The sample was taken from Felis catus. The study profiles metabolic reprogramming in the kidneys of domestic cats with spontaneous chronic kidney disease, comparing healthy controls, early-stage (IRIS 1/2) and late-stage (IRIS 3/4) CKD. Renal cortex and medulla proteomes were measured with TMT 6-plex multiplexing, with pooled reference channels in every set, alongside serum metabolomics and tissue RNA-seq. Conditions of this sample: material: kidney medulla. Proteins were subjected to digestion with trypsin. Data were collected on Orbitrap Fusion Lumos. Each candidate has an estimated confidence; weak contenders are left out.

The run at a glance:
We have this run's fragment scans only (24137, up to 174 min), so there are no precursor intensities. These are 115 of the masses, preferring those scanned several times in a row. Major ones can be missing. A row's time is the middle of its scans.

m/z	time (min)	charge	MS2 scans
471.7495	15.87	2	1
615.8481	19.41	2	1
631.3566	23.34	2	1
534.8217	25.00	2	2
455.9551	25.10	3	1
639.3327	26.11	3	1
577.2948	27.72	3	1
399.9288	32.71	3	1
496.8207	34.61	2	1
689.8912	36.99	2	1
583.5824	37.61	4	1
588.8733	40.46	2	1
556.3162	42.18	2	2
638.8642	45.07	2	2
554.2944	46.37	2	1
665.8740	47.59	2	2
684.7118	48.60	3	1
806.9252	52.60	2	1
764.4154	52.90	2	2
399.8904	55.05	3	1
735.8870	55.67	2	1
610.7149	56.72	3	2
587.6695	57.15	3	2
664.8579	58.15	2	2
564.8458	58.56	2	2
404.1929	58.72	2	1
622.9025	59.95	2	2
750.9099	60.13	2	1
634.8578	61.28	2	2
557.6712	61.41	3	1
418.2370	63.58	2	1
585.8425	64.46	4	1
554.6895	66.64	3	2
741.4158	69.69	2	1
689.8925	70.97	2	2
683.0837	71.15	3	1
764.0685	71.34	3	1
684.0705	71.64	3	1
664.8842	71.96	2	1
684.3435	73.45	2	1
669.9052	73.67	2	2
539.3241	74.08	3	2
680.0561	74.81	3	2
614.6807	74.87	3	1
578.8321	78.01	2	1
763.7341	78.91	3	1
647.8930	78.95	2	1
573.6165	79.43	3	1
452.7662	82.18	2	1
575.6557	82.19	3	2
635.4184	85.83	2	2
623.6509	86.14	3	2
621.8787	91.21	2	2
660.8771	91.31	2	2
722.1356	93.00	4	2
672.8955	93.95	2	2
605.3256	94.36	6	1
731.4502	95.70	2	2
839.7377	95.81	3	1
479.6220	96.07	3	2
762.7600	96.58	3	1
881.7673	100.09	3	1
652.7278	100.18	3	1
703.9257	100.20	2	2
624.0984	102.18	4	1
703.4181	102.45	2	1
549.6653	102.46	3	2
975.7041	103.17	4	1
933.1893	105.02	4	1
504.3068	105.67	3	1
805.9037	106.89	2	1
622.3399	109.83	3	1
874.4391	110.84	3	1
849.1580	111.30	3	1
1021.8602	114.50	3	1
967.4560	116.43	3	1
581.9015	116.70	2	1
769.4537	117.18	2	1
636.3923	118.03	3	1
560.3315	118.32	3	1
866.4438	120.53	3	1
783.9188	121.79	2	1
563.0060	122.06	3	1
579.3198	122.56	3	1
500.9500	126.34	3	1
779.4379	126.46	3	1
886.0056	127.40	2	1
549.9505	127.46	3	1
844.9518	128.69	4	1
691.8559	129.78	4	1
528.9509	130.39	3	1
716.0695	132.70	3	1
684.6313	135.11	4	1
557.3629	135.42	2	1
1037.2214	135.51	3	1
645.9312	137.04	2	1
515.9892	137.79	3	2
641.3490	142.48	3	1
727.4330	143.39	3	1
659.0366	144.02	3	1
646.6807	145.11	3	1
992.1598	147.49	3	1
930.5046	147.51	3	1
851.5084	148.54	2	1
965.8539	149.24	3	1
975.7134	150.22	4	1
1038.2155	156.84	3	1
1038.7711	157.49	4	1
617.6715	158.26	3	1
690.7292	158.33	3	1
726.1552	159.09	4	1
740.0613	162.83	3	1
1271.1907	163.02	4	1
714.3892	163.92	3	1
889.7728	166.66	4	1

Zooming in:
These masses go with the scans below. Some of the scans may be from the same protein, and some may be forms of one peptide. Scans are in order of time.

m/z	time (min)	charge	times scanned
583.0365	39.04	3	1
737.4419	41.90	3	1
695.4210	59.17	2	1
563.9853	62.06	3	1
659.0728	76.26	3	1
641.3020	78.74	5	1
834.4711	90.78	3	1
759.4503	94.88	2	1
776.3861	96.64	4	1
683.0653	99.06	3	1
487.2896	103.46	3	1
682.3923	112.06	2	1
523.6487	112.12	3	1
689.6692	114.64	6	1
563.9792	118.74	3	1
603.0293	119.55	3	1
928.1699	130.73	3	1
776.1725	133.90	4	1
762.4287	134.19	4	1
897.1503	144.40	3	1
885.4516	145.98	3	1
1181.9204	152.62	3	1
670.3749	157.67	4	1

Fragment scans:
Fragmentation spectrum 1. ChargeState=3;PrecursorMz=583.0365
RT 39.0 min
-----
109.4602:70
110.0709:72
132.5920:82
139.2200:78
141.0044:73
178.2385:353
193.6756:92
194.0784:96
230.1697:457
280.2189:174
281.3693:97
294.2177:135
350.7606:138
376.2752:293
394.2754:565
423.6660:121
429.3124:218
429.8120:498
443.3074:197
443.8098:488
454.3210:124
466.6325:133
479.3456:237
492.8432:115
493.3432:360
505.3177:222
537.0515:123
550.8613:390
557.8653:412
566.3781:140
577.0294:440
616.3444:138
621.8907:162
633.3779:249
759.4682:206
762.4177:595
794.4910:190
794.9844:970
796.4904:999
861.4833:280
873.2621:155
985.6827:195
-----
Ion assignments: 762.4177 y_4; 394.2754 b_3^2; 443.8098 b_4^2; 230.1697 intact tag; 577.0294 p-H2O^3; 557.8653 b_6^2; 493.3432 b_5^2; 376.2752 y_1; 861.4833 y_5; 633.3779 y_3; 505.3177 y_2; 985.6827 b_5; 621.8907 b_7^2; 616.3444 y_3-NH3; 350.7606 b_2^2; 294.2177 b_1^2
Peptide matches: {"[TMT6plex]-K[TMT6plex]LSVVEQEK[TMT6plex]": "99%"}

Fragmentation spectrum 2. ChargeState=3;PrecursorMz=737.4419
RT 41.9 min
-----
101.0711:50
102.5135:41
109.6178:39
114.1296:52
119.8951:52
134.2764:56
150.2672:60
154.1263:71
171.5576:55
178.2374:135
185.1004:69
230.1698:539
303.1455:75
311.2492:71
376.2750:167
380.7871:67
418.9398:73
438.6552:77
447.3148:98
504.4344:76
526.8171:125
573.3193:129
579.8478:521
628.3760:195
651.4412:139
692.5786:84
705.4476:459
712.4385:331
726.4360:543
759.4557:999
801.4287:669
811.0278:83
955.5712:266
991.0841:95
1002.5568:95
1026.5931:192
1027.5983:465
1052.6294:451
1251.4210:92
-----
Ion assignments: 759.4557 y_5; 801.4287 b_6; 726.4360 b_10^2; 230.1698 intact tag; 579.8478 b_7^2; 705.4476 y_9^2; 1052.6294 y_8; 955.5712 y_7; 628.3760 b_8^2; 376.2750 y_1; 651.4412 int. K[TMT6plex]PPV; 573.3193 b_4; 526.8171 y_8^2; 447.3148 y_2; 101.0711 Imm-Q
Peptide matches: {"[TMT6plex]-ASGQLDK[TMT6plex]PPVPSQAK[TMT6plex]": "99%"}

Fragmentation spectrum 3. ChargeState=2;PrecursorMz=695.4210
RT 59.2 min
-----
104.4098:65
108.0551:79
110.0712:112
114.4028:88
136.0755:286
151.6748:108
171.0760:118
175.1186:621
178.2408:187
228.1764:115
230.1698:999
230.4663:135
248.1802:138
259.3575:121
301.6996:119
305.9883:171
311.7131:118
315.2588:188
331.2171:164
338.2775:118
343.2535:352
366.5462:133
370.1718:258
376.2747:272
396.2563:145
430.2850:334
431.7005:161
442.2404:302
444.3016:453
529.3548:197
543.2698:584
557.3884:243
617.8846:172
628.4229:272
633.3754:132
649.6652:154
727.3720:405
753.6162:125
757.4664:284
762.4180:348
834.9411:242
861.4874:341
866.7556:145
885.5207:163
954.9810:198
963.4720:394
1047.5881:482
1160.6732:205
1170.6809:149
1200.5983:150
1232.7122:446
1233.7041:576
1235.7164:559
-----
Relative to scan 1, the neutral mass is about 357.26 Da lighter. Recurring here: that scan's y_1, y_3, y_4 and y_5. Moved by the same mass: scan 1's b_5 to 628.4229 (b_4 here).
Ion assignments: 230.1698 intact tag; 1047.5881 y_7; 343.2535 b_1; 762.4180 y_4; 861.4874 y_5; 430.2850 b_2; 757.4664 b_5; 376.2747 y_1; 628.4229 b_4; 529.3548 b_3; 315.2588 a_1; 885.5207 b_6; 633.3754 y_3
Peptide matches: {"[TMT6plex]-LSVVEQEK[TMT6plex]": "99%"}

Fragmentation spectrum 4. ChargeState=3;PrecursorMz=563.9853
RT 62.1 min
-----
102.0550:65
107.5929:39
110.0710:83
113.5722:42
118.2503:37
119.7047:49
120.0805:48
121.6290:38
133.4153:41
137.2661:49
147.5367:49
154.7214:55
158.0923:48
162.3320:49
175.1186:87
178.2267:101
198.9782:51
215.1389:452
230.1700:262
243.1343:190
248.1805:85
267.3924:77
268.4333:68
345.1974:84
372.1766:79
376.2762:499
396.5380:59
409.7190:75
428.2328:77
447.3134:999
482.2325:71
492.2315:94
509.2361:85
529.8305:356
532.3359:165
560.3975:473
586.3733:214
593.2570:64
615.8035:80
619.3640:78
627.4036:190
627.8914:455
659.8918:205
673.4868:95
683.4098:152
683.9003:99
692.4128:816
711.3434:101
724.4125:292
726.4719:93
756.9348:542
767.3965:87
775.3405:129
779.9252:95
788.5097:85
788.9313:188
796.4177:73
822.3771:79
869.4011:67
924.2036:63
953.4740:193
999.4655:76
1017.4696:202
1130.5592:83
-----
Ion assignments: 447.3134 y_2; 692.4128 y_10-CH4SO^2; 756.9348 y_11-CH4SO^2; 376.2762 y_1; 560.3975 y_3; 627.8914 y_9-CH4SO^2; 215.1389 a_2; 529.8305 y_7^2; 724.4125 y_10^2; 230.1700 intact tag; 586.3733 y_8^2; 659.8918 y_9^2; 1017.4696 b_8; 953.4740 b_8-CH4SO; 243.1343 b_2; 788.9313 y_11^2; 779.9252 y_11-H2O^2; 673.4868 y_4; 509.2361 b_8^2; 788.5097 y_5; 1130.5592 b_9; 372.1766 b_3; 999.4655 b_8-H2O; 102.0550 Imm-E
Peptide matches: {"LEEM[Oxidation]LNRDILAK[TMT6plex]": "99%"}

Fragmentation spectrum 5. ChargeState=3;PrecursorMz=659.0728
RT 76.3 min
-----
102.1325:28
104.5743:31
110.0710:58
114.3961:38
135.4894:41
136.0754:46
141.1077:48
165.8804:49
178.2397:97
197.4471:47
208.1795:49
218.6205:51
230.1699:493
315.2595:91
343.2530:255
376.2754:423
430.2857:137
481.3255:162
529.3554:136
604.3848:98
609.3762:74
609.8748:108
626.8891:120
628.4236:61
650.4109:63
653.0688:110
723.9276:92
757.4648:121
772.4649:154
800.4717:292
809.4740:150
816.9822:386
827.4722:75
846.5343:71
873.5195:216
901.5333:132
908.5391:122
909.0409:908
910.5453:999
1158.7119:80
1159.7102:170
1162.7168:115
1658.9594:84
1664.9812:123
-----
Relative to scan 3, the neutral mass is about 585.37 Da heavier. The peaks in common include scan 3's b_1, b_2, b_3, b_4, b_5 and y_1.
Ion assignments: 230.1699 intact tag; 376.2754 y_1; 816.9822 y_10^2; 800.4717 b_10^2; 343.2530 b_1; 481.3255 y_4^2; 430.2857 b_2; 529.3554 b_3; 757.4648 b_5; 653.0688 p-H2O^3; 609.8748 y_6^2; 604.3848 y_3; 723.9276 y_8^2; 315.2595 a_1; 628.4236 b_4
Peptide matches: {"[TMT6plex]-LSVVEQEK[TMT6plex]IDK[TMT6plex]": "99%"}

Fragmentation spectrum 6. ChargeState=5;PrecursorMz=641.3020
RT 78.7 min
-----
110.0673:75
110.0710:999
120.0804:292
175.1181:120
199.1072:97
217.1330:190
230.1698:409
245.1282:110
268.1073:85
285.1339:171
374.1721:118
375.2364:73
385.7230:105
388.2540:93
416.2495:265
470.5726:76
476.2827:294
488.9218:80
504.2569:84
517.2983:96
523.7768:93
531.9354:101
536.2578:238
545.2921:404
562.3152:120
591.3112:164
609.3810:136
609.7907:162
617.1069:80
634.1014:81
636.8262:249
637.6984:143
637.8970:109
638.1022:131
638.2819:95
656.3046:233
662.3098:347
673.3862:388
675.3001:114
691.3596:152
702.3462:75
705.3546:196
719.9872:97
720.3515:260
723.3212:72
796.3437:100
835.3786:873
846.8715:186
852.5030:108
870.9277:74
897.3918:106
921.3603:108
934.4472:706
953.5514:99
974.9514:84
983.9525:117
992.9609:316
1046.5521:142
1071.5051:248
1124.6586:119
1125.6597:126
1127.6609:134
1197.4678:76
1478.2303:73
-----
Ion assignments: 110.0710 Imm-H; 835.3786 y_7; 934.4472 y_8; 230.1698 intact tag; 673.3862 b_3; 662.3098 b_14^3; 992.9609 b_14^2; 476.2827 y_4; 120.0804 Imm-F; 720.3515 y_6; 636.8262 b_8^2; 1071.5051 y_9; 536.2578 y_9^2; 705.3546 b_9^2; 217.1330 int. PF-CO; 846.8715 y_14^2; 285.1339 int. FH; 591.3112 y_5; 609.7907 y_10^2; 637.6984 p-H2O^5; 1046.5521 b_6; 638.1022 p-NH3^5 13C; 175.1181 y_1; 374.1721 int. PFE; 983.9525 b_14-H2O^2; 245.1282 int. PF; 637.8970 p-NH3^5; 897.3918 y_15^2; 385.7230 b_4^2; 796.3437 y_13^2; 523.7768 b_6^2; 504.2569 b_10^3; 470.5726 b_9^3; 702.3462 y_6-H2O; 870.9277 b_12^2; 375.2364 y_3
Peptide matches: {"WEK[TMT6plex]PFEPEHTTEEDFHVDEDTTVR": "99%"}

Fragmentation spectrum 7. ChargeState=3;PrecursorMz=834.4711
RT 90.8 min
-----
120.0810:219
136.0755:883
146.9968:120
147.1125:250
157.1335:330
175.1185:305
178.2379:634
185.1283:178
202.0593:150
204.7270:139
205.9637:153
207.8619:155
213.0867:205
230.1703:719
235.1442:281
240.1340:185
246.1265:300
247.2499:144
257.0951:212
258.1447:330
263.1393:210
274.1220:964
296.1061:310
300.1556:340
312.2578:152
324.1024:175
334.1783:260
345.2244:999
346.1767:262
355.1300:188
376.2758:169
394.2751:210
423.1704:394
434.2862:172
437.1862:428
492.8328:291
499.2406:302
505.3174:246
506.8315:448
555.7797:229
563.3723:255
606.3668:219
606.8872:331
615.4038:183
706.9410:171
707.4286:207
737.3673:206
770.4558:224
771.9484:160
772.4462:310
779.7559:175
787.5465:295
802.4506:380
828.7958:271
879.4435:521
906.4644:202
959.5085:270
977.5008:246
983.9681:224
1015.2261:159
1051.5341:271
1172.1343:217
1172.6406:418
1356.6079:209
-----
Ion assignments: 345.2244 y_3; 230.1703 intact tag; 506.8315 b_6^2; 300.1556 int. TPT; 606.8872 b_8^2; 175.1185 y_1; 787.5465 b_3; 828.7958 p-NH3^3; 959.5085 y_9; 563.3723 b_7^2; 394.2751 b_3^2; 707.4286 b_10^2; 434.2862 b_4-NH3^2; 771.9484 b_11^2
Peptide matches: {"[TMT6plex]-SLK[TMT6plex]PGALSNSESTPTIDGLR": "90%"}

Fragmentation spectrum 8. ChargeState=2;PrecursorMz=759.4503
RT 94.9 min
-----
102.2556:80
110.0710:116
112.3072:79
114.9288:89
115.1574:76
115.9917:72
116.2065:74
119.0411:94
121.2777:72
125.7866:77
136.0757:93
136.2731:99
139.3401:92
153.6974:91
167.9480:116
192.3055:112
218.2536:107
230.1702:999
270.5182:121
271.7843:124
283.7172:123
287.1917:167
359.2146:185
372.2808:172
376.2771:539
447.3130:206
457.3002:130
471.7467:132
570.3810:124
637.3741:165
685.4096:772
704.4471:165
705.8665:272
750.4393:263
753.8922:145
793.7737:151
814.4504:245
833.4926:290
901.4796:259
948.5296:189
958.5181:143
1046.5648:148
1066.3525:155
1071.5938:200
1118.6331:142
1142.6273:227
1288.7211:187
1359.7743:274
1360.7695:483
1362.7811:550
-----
Ion assignments: 230.1702 intact tag; 685.4096 b_5; 376.2771 y_1; 833.4926 y_6; 750.4393 p-H2O^2; 901.4796 b_7; 814.4504 b_6; 1142.6273 b_10; 447.3130 y_2; 1071.5938 b_9; 948.5296 y_7; 372.2808 a_2; 287.1917 b_1; 704.4471 y_5; 958.5181 b_8; 1118.6331 y_9; 457.3002 b_3; 570.3810 b_4
Peptide matches: {"[TMT6plex]-GLGLDESGLAK[TMT6plex]": "99%"}

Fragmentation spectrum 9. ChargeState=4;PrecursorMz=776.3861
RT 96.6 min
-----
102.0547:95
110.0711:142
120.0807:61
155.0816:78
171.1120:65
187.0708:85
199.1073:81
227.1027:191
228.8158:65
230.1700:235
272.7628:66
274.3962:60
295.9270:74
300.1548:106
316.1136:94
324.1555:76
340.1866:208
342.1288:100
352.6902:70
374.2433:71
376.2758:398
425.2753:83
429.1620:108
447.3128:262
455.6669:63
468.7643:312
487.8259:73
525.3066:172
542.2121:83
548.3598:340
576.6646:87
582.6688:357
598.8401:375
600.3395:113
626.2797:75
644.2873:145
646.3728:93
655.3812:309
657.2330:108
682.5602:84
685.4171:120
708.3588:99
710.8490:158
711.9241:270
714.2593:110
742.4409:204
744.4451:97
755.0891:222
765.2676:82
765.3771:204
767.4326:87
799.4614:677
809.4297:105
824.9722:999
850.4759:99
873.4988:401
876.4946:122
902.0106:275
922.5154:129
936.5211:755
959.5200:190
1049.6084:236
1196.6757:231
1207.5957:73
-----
Ion assignments: 824.9722 y_13^2; 936.5211 y_7; 799.4614 y_6; 873.4988 y_14^2; 376.2758 y_1; 598.8401 y_9^2; 582.6688 y_14^3; 548.3598 y_3; 468.7643 y_7^2; 655.3812 y_10^2; 902.0106 y_15^2; 711.9241 y_11^2; 447.3128 y_2; 1049.6084 y_8; 230.1700 intact tag; 1196.6757 y_9; 340.1866 int. PEL; 742.4409 y_5; 227.1027 int. PE; 959.5200 y_16^2; 525.3066 y_8^2; 644.2873 b_6; 110.0711 Imm-H; 685.4171 y_4; 600.3395 int. PELLF; 657.2330 int. PEDAED; 429.1620 int. SPED; 300.1548 b_3; 342.1288 int. PED; 102.0547 Imm-E; 316.1136 int. GEE; 646.3728 y_10-H2O^2; 187.0708 int. GE; 542.2121 int. PEDAE; 199.1073 int. PE-CO; 155.0816 int. GP; 324.1555 int. PPE; 626.2797 b_6-H2O; 374.2433 int. LLF; 171.1120 b_2; 120.0807 Imm-F
Peptide matches: {"IGEEQSPEDAEDGPPELLFIHGGHTAK[TMT6plex]": "99%"}

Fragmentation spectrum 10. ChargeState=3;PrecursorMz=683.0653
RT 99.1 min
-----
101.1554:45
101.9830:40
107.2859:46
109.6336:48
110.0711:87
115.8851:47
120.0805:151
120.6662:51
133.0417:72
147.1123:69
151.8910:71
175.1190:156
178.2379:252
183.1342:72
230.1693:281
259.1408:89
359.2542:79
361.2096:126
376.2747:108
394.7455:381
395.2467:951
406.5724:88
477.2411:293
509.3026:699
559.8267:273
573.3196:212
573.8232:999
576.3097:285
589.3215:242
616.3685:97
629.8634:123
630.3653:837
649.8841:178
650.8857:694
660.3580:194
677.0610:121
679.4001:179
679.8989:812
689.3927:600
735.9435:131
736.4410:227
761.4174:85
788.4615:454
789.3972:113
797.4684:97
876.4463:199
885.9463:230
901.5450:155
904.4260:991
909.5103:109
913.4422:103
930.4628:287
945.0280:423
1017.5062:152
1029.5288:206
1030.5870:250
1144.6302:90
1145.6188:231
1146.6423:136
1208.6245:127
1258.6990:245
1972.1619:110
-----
Ion assignments: 573.8232 b_6^2; 395.2467 b_3^2; 630.3653 b_7^2; 679.8989 b_8^2; 509.3026 b_5^2; 689.3927 y_7; 788.4615 y_8; 477.2411 y_5; 576.3097 y_6; 230.1693 intact tag; 1030.5870 y_10; 1258.6990 y_12; 1145.6188 y_11; 736.4410 b_9^2; 175.1190 y_1; 901.5450 y_9; 1146.6423 b_6; 677.0610 p-H2O^3; 259.1408 y_2-NH3
Peptide matches: {"[TMT6plex]-K[TMT6plex]SDIDEIVLVGGSTR": "99%"}

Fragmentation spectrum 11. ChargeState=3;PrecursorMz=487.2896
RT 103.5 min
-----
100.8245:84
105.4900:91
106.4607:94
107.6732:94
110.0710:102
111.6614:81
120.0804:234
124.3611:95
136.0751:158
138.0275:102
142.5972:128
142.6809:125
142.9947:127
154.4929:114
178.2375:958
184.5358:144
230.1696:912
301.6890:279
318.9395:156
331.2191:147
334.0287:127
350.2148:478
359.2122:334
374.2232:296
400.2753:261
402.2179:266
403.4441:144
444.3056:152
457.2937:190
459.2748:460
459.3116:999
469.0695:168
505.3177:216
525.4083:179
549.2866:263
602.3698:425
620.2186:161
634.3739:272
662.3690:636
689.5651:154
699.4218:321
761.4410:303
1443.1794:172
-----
Ion assignments: 230.1696 intact tag; 662.3690 b_4; 350.2148 y_4^2; 602.3698 y_3; 699.4218 y_4; 761.4410 b_5; 374.2232 a_2; 301.6890 y_3^2; 634.3739 a_4; 402.2179 b_2; 549.2866 b_3; 120.0804 Imm-F; 505.3177 y_2
Peptide matches: {"[TMT6plex]-GDFLVPPEK[TMT6plex]": "99%"}

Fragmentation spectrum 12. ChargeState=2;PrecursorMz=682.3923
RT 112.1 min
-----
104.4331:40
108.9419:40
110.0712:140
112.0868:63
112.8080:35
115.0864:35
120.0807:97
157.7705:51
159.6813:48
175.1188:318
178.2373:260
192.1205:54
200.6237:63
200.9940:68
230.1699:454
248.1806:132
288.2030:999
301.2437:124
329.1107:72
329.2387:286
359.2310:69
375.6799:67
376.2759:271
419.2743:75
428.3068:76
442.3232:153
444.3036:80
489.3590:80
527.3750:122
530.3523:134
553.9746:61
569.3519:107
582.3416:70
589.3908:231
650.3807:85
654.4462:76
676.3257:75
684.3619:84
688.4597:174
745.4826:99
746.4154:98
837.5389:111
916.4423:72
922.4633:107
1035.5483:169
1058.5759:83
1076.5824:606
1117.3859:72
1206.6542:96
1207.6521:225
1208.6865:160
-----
Ion assignments: 288.2030 y_2; 1076.5824 b_8; 230.1699 intact tag; 175.1188 y_1; 329.2387 b_1; 589.3908 b_3; 688.4597 b_4; 1035.5483 y_9; 442.3232 b_2; 301.2437 a_1; 922.4633 y_8; 745.4826 b_5; 120.0807 Imm-F; 1058.5759 b_8-H2O; 676.3257 y_6; 112.0868 Imm-R-NH3
Peptide matches: {"[TMT6plex]-VLFVGESDIR": "99%"}

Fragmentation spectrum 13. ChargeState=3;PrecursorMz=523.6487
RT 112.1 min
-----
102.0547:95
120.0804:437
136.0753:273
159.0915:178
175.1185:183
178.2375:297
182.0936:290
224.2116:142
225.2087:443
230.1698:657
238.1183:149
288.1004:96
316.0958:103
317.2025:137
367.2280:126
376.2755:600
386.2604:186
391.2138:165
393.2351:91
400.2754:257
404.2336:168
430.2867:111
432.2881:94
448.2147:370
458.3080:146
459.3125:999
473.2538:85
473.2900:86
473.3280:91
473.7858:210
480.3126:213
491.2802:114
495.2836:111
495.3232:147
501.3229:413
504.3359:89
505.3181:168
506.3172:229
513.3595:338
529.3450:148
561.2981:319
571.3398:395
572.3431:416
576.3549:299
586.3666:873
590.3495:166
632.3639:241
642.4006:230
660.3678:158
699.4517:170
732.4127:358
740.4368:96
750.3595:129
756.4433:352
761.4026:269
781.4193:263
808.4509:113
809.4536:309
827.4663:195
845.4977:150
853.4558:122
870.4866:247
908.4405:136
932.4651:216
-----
Ion assignments: 586.3666 y_6; 230.1698 intact tag; 756.4433 b_5; 513.3595 b_3; 400.2754 b_2; 870.4866 b_6; 642.4006 b_4; 175.1185 y_1; 699.4517 y_7; 529.3450 y_5; 458.3080 y_4; 853.4558 b_6-NH3; 102.0547 Imm-E
Peptide matches: {"[TMT6plex]-AVLENNLGAAVLR": "99%"}

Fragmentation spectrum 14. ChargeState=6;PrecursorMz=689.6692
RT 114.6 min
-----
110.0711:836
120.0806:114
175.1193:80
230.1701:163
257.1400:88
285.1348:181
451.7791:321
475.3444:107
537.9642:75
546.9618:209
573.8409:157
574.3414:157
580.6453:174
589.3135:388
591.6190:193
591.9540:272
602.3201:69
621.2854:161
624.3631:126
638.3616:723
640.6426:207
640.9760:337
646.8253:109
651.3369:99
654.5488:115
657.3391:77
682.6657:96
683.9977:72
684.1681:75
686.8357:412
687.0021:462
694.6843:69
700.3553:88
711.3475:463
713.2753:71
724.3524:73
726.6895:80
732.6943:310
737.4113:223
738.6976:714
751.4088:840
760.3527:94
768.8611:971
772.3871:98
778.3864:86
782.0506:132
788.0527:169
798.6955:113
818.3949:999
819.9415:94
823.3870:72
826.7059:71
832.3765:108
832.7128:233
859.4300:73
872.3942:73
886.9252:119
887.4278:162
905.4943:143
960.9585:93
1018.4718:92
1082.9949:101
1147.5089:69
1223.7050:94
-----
Ion assignments: 818.3949 y_14^2; 768.8611 y_13^2; 751.4088 b_8^2; 110.0711 Imm-H; 638.3616 b_6^2; 738.6976 b_14^3; 711.3475 y_12^2; 687.0021 p-NH3^6 13C; 686.8357 p-NH3^6; 589.3135 y_10^2; 640.9760 y_16^3 13C; 451.7791 b_3^2; 591.9540 y_15^3 13C; 832.7128 y_21^3 13C; 546.9618 b_9^3; 640.6426 y_16^3; 591.6190 y_15^3; 285.1348 int. FH; 580.6453 b_10^3; 230.1701 intact tag; 887.4278 y_15^2 13C; 621.2854 y_5; 573.8409 b_5^2; 574.3414 b_5^2 13C; 886.9252 y_15^2; 120.0806 Imm-F; 798.6955 y_20^3; 646.8253 y_11^2; 832.3765 y_21^3; 760.3527 y_13-NH3^2; 819.9415 b_9^2; 257.1400 int. FH-CO; 700.3553 b_13^3; 175.1193 y_1; 657.3391 b_12^3; 859.4300 y_7-NH3
Peptide matches: {"[TMT6plex]-WEK[TMT6plex]PFEPEHTTEEDFHVDEDTTVRVPMMSR": "99%"}

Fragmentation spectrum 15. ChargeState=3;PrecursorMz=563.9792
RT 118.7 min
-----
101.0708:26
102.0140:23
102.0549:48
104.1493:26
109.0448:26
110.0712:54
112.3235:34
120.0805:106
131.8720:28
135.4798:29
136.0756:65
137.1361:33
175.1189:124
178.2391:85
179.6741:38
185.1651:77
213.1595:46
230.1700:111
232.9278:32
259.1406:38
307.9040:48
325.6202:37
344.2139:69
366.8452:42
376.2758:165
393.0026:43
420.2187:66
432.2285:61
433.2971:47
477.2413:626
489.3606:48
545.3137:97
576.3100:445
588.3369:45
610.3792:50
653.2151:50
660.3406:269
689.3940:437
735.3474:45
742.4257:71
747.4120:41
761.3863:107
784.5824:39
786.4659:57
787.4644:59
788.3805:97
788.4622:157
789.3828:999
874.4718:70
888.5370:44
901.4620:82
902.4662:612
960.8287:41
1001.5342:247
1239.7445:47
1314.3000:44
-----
Compared with scan 10, the neutral mass is about 357.26 Da lighter. Recurring here: scan 10's y_1, y_5, y_6, y_7 and y_8. Moved by the same mass: scan 10's b_6 to 789.3828 (b_5 here).
Ion assignments: 789.3828 b_5; 477.2413 y_5; 902.4662 b_6; 576.3100 y_6; 689.3940 y_7; 660.3406 b_4; 1001.5342 b_7; 788.4622 y_8; 175.1189 y_1; 230.1700 intact tag; 761.3863 a_5; 545.3137 b_3; 185.1651 int. IV-CO; 874.4718 a_6; 420.2187 y_4; 432.2285 b_2; 102.0549 Imm-E; 213.1595 int. IV; 259.1406 y_2-NH3
Peptide matches: {"[TMT6plex]-SDIDEIVLVGGSTR": "99%"}

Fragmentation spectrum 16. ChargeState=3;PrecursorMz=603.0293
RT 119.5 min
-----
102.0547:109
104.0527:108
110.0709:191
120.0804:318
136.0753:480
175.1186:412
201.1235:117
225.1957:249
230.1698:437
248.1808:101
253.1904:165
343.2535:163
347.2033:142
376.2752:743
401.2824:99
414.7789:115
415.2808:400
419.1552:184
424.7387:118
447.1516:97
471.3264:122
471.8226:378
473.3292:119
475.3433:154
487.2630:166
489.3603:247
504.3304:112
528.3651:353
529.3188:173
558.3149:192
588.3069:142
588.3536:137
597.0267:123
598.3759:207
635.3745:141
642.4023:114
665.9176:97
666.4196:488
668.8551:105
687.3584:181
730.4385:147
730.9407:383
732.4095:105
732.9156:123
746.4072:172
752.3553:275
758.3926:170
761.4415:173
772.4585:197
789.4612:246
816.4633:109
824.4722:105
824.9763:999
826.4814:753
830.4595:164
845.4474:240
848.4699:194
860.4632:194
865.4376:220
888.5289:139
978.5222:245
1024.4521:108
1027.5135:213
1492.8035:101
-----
Ion assignments: 666.4196 b_7^2; 230.1698 intact tag; 175.1186 y_1; 415.2808 b_3^2; 730.9407 b_8^2; 471.8226 b_4^2; 528.3651 b_5^2; 120.0804 Imm-F; 752.3553 y_6; 978.5222 y_8; 865.4376 y_7; 772.4585 b_9-H2O^2; 343.2535 b_1; 347.2033 y_3; 732.9156 y_10^2; 597.0267 p-H2O^3; 102.0547 Imm-E
Peptide matches: {"[TMT6plex]-LK[TMT6plex]ELIFQ[Deamidated]ETAR": "95%"}

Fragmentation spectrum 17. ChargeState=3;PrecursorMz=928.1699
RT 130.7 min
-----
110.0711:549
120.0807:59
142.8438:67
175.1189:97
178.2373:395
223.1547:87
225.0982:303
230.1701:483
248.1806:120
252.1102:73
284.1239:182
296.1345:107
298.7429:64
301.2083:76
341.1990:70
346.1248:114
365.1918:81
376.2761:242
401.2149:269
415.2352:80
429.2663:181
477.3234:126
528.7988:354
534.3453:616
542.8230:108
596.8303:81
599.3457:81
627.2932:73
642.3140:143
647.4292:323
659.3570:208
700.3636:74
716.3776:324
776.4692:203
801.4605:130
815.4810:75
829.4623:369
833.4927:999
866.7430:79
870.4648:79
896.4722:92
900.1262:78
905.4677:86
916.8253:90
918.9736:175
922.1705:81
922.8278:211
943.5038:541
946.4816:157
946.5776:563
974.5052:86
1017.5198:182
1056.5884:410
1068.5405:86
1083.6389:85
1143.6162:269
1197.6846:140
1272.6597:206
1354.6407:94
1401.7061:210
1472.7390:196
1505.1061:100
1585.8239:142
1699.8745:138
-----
Ion assignments: 833.4927 y_6; 534.3453 y_3; 946.5776 y_7; 110.0711 Imm-H; 943.5038 b_7; 230.1701 intact tag; 1056.5884 b_8; 829.4623 b_6; 716.3776 b_5; 647.4292 y_4; 1143.6162 b_9; 376.2761 y_1; 1401.7061 b_11; 659.3570 b_4; 1272.6597 b_10; 776.4692 y_5; 1472.7390 b_12; 429.2663 b_2; 918.9736 b_15^2; 1585.8239 b_13; 1197.6846 y_9; 1699.8745 b_14; 477.3234 y_2; 346.1248 int. SEE; 1068.5405 b_18^2; 1083.6389 y_8; 922.1705 p-H2O^3; 599.3457 y_9^2; 365.1918 int. LNH; 301.2083 b_1; 815.4810 y_6-H2O; 252.1102 int. NH
Peptide matches: {"[TMT6plex]-AQTEGINISEEALNHLGEIGTK[TMT6plex]": "99%"}

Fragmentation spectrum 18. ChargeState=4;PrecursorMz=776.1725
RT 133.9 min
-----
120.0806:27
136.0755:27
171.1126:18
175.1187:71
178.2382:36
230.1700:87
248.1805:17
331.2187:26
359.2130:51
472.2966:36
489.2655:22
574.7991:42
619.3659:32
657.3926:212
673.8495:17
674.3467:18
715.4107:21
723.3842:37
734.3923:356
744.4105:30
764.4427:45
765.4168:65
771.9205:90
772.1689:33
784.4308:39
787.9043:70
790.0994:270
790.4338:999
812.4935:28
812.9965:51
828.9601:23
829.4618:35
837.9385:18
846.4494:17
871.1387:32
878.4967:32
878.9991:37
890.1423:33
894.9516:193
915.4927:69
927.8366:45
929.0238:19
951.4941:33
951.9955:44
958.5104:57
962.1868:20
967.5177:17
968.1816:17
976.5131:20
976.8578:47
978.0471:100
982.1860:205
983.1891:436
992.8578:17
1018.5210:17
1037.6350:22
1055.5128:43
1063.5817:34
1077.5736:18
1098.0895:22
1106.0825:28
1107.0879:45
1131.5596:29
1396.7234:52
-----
Ion assignments: 734.3923 b_4; 790.0994 y_19^3; 657.3926 y_9^2; 894.9516 b_14^2; 771.9205 p-NH3^4; 230.1700 intact tag; 175.1187 y_1; 787.9043 b_12^2; 359.2130 b_1; 764.4427 y_11^2; 951.9955 b_15^2 13C; 574.7991 b_8^2; 878.9991 y_13^2 13C; 723.3842 b_11^2; 472.2966 b_2; 829.4618 y_12^2 13C; 772.1689 p-NH3^4 13C; 951.4941 b_15^2; 619.3659 b_3; 878.4967 y_13^2; 1131.5596 b_8-NH3; 136.0755 Imm-Y; 120.0806 Imm-F; 331.2187 a_1; 828.9601 y_12^2; 489.2655 b_6^2; 1037.6350 y_7; 929.0238 y_14^2; 674.3467 b_10^2 13C; 673.8495 b_10^2
Peptide matches: {"[TMT6plex]-EIFDSRGNPTVEVDLYTSK[TMT6plex]GLFR": "99%"}

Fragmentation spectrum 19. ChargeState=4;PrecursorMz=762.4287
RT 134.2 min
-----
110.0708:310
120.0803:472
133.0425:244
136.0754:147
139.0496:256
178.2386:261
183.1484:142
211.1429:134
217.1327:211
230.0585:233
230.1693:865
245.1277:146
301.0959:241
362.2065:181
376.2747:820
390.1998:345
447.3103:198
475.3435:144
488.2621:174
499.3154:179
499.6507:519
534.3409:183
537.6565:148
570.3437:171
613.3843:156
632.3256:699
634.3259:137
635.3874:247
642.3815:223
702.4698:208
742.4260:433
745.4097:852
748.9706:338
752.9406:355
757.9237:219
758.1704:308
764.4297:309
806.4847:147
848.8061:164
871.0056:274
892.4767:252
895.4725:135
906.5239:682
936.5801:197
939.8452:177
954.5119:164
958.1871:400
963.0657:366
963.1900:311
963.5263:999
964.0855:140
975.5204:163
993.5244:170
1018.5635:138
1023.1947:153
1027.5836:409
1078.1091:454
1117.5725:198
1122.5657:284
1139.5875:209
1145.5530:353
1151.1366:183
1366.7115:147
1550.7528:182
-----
Ion assignments: 230.1693 intact tag; 745.4097 b_4; 376.2747 y_1; 632.3256 b_3; 906.5239 y_9^2; 499.6507 y_6^3; 120.0803 Imm-F; 1078.1091 y_12^2; 1027.5836 y_11^2; 963.0657 y_10^2; 390.1998 b_1; 748.9706 y_6^2; 758.1704 p-NH3^4; 1122.5657 b_7; 871.0056 y_8^2; 892.4767 b_5; 133.0425 Imm-C(cam); 642.3815 y_10^3; 757.9237 p-H2O^4; 1550.7528 b_11; 362.2065 a_1; 570.3437 y_5^2; 993.5244 b_6; 848.8061 y_15^3; 954.5119 b_12^2; 975.5204 b_6-H2O; 806.4847 y_7^2; 136.0754 Imm-Y
Peptide matches: {"[TMT6plex]-C[Carbamidomethyl]LELFTELAEDK[TMT6plex]ENYK[TMT6plex]K[TMT6plex]": "99%"}

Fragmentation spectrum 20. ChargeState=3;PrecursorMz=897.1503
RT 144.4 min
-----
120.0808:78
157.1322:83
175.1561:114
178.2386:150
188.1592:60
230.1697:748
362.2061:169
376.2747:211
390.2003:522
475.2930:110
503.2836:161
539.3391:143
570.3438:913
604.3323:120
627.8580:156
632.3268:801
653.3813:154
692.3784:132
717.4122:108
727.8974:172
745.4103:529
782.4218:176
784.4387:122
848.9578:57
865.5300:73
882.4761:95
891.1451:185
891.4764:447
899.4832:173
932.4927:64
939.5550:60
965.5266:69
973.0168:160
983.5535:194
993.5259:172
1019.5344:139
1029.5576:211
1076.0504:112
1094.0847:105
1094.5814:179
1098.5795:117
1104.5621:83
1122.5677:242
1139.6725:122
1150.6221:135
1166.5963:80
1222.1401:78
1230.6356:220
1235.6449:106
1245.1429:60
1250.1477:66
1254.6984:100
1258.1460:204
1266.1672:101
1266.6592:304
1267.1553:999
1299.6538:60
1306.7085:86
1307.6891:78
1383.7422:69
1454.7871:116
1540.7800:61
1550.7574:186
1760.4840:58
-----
Compared with scan 19, the neutral mass is about 357.26 Da lighter. Recurring here: scan 19's b_1, b_3, b_4, b_6, b_7, b_11 and y_1. Moved by the same mass, divided by the ion's charge: that scan's y_6^2 to 570.3438 (y_5^2 here), y_7^2 to 627.8580 (y_6^2 here), y_8^2 to 692.3784 (y_7^2 here), y_9^2 to 727.8974 (y_8^2 here), y_10^2 to 784.4387 (y_9^2 here).
Ion assignments: 570.3438 y_5^2; 632.3268 b_3; 230.1697 intact tag; 745.4103 b_4; 390.2003 b_1; 891.4764 p-NH3^3; 1122.5677 b_7; 376.2747 y_1; 1029.5576 y_13^2; 1550.7574 b_11; 891.1451 p-H2O^3; 1094.5814 y_14^2 13C; 782.4218 y_4; 899.4832 y_11^2; 727.8974 y_8^2; 993.5259 b_6; 362.2061 a_1; 503.2836 b_2; 973.0168 y_12^2; 627.8580 y_6^2; 653.3813 y_3; 539.3391 y_2; 1150.6221 y_15^2; 692.3784 y_7^2; 1139.6725 y_5; 784.4387 y_9^2; 604.3323 a_3; 1454.7871 y_8; 1076.0504 b_14^2; 475.2930 a_2; 717.4122 a_4; 1235.6449 b_8; 1094.0847 y_14^2; 1254.6984 y_6; 1104.5621 b_7-H2O; 120.0808 Imm-F; 965.5266 a_6; 1383.7422 y_7; 848.9578 y_10^2
Peptide matches: {"[TMT6plex]-C[Carbamidomethyl]LELFTELAEDK[TMT6plex]ENYK[TMT6plex]": "99%"}

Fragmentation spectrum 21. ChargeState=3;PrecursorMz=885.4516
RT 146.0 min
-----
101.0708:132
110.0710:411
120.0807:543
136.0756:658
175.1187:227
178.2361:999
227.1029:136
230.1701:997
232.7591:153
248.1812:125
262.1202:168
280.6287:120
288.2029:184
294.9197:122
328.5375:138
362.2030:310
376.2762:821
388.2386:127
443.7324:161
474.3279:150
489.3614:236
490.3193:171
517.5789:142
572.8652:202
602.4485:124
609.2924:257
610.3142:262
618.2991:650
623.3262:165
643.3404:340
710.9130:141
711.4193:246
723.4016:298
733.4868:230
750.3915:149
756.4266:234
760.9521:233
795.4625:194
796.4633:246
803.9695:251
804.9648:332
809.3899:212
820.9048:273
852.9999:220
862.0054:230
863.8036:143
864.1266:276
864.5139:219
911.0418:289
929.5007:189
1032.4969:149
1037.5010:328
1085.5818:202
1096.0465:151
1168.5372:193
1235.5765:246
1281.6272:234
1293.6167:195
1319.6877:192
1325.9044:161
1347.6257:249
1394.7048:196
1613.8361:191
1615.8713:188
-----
Ion assignments: 230.1701 intact tag; 136.0756 Imm-Y; 618.2991 b_9^2; 120.0807 Imm-F; 110.0710 Imm-H; 643.3404 y_5; 362.2030 b_5^2; 723.4016 b_5; 610.3142 b_4; 609.2924 b_9-H2O^2; 1235.5765 b_9; 756.4266 y_6; 175.1187 y_1; 1085.5818 y_9; 1319.6877 y_11; 288.2029 y_2; 443.7324 b_6^2
Peptide matches: {"[TMT6plex]-HGGELYFSDVYASLELPEEIR via the M+1 peak": "99%"}

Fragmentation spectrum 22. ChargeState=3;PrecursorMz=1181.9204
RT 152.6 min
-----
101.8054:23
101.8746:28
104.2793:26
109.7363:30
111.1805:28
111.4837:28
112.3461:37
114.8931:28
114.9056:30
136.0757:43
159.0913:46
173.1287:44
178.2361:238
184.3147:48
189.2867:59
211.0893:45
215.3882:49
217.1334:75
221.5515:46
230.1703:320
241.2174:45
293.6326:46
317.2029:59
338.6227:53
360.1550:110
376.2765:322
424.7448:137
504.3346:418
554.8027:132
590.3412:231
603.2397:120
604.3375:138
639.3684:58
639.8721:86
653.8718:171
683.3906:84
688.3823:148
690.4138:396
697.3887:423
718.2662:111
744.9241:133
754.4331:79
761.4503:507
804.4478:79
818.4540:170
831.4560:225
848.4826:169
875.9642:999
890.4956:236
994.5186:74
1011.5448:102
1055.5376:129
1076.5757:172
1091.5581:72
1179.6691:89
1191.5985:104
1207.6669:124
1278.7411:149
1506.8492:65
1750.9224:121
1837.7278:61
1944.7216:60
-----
Ion assignments: 875.9642 b_13^2; 761.4503 y_4; 697.3887 b_10^2; 504.3346 y_2; 690.4138 y_3; 376.2765 y_1; 230.1703 intact tag; 890.4956 y_5; 831.4560 b_5-NH3; 1076.5757 y_6; 653.8718 b_9^2; 818.4540 b_12^2; 848.4826 b_5; 688.3823 b_10-H2O^2; 604.3375 b_8^2; 424.7448 b_5^2; 744.9241 b_11-H2O^2; 554.8027 b_7^2; 1055.5376 b_16^2; 1207.6669 b_8; 1750.9224 b_13; 603.2397 int. PFDQD; 718.2662 int. PFDQDD; 360.1550 int. DPF; 1191.5985 y_7; 1011.5448 b_6; 1179.6691 a_8; 994.5186 b_6-NH3; 1506.8492 b_11; 317.2029 b_1; 159.0913 Imm-W; 136.0757 Imm-Y
Peptide matches: {"[TMT6plex]-SFIRDYPVVSIEDPFDQDDWEAWQK[TMT6plex]": "99%"}

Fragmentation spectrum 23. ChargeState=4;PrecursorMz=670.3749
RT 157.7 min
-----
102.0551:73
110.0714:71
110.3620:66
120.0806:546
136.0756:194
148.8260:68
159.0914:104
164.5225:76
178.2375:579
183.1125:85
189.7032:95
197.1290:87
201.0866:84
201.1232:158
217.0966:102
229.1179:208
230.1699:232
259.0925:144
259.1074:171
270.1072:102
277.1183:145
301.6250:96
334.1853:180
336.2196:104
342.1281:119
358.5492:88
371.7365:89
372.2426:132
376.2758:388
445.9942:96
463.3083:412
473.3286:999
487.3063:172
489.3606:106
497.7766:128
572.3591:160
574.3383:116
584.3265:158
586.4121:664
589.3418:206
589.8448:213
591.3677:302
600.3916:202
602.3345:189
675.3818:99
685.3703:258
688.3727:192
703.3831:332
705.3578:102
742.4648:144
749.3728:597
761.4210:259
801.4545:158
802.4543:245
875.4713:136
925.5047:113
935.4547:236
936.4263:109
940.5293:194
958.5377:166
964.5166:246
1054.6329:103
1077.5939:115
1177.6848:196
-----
Ion assignments: 120.0806 Imm-F; 463.3083 y_2; 376.2758 y_1; 591.3677 y_3; 230.1699 intact tag; 600.3916 b_4; 940.5293 b_8-H2O; 487.3063 b_3; 958.5377 b_8; 742.4648 b_6; 574.3383 y_3-NH3; 102.0551 Imm-E
Peptide matches: {"[TMT6plex]-SGILAAESIFNQLTGENLQSK[TMT6plex]": "90%"}
Likely co-fragmented peptide: [TMT6plex]-SLEEIYLFSLPIK[TMT6plex], charge 3, m/z 670.74; its peaks: 489.3606 y_2; 586.4121 y_3; 688.3727 b_4; 801.4545 b_5; 964.5166 b_6

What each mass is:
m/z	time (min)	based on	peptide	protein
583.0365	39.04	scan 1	[TMT6plex]-K[TMT6plex]LSVVEQEK[TMT6plex]	ENO1
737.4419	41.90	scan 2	[TMT6plex]-ASGQLDK[TMT6plex]PPVPSQAK[TMT6plex]	TBC1D10A
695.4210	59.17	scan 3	[TMT6plex]-LSVVEQEK[TMT6plex]	ENO1
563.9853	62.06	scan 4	LEEM[Oxidation]LNRDILAK[TMT6plex]	SERPINA4
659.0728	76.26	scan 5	[TMT6plex]-LSVVEQEK[TMT6plex]IDK[TMT6plex]	ENO1
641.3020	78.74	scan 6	WEK[TMT6plex]PFEPEHTTEEDFHVDEDTTVR	SERPINA4
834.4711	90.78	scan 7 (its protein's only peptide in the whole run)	[TMT6plex]-SLK[TMT6plex]PGALSNSESTPTIDGLR	STAMBP (rests on one peptide)
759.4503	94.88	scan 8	[TMT6plex]-GLGLDESGLAK[TMT6plex]	RUVBL1
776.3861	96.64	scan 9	IGEEQSPEDAEDGPPELLFIHGGHTAK[TMT6plex]	RBBP4
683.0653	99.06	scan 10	[TMT6plex]-K[TMT6plex]SDIDEIVLVGGSTR	HSPA5
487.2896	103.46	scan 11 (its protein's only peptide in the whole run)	[TMT6plex]-GDFLVPPEK[TMT6plex]	PHYHD1 (rests on one peptide)
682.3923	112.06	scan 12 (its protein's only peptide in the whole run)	[TMT6plex]-VLFVGESDIR	HS1BP3 (rests on one peptide)
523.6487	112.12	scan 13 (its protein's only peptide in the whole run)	[TMT6plex]-AVLENNLGAAVLR	HMMR (rests on one peptide)
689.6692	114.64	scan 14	[TMT6plex]-WEK[TMT6plex]PFEPEHTTEEDFHVDEDTTVRVPMMSR	SERPINA4
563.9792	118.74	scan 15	[TMT6plex]-SDIDEIVLVGGSTR	HSPA5
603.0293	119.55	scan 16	[TMT6plex]-LK[TMT6plex]ELIFQ[Deamidated]ETAR	MAPK3
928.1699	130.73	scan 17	[TMT6plex]-AQTEGINISEEALNHLGEIGTK[TMT6plex]	RUVBL1
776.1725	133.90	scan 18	[TMT6plex]-EIFDSRGNPTVEVDLYTSK[TMT6plex]GLFR	ENO1
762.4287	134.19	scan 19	[TMT6plex]-C[Carbamidomethyl]LELFTELAEDK[TMT6plex]ENYK[TMT6plex]K[TMT6plex]	HSP90AA1
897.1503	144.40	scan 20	[TMT6plex]-C[Carbamidomethyl]LELFTELAEDK[TMT6plex]ENYK[TMT6plex]	HSP90AA1
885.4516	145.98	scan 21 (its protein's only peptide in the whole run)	[TMT6plex]-HGGELYFSDVYASLELPEEIR via the M+1 peak	AS3MT (rests on one peptide)
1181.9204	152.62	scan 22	[TMT6plex]-SFIRDYPVVSIEDPFDQDDWEAWQK[TMT6plex]	ENO1
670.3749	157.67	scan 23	[TMT6plex]-SGILAAESIFNQLTGENLQSK[TMT6plex]	ETFDH

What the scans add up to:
- Scans 1, 3, 5, 18 and 22: 5 peptides of phosphopyruvate hydratase (ENO1, A0ABI8AHC4). These scans cover residues 10-32, 81-92 and 282-306 of its 438 residues.
- Scans 4, 6 and 14: 3 peptides of Serpin domain-containing protein (SERPINA4, A0ABI7Y024). These scans cover residues 285-314 and 354-365 of its 500 residues.
- Scans 8 and 17: 2 peptides of RuvB-like helicase (RUVBL1, A0ABI7WRT9). These scans cover residues 23-33 and 379-400 of its 456 residues.
- Scans 10 and 15: 2 peptides of 78 kDa glucose-regulated protein (HSPA5, A0ABI7ZXH2). These scans cover residues 353-367 of its 654 residues.
- Scans 19 and 20: 2 peptides of Heat shock protein 90 alpha family class A member 1 (HSP90AA1, A0ABI7XXT9). These scans cover residues 476-492 of its 788 residues.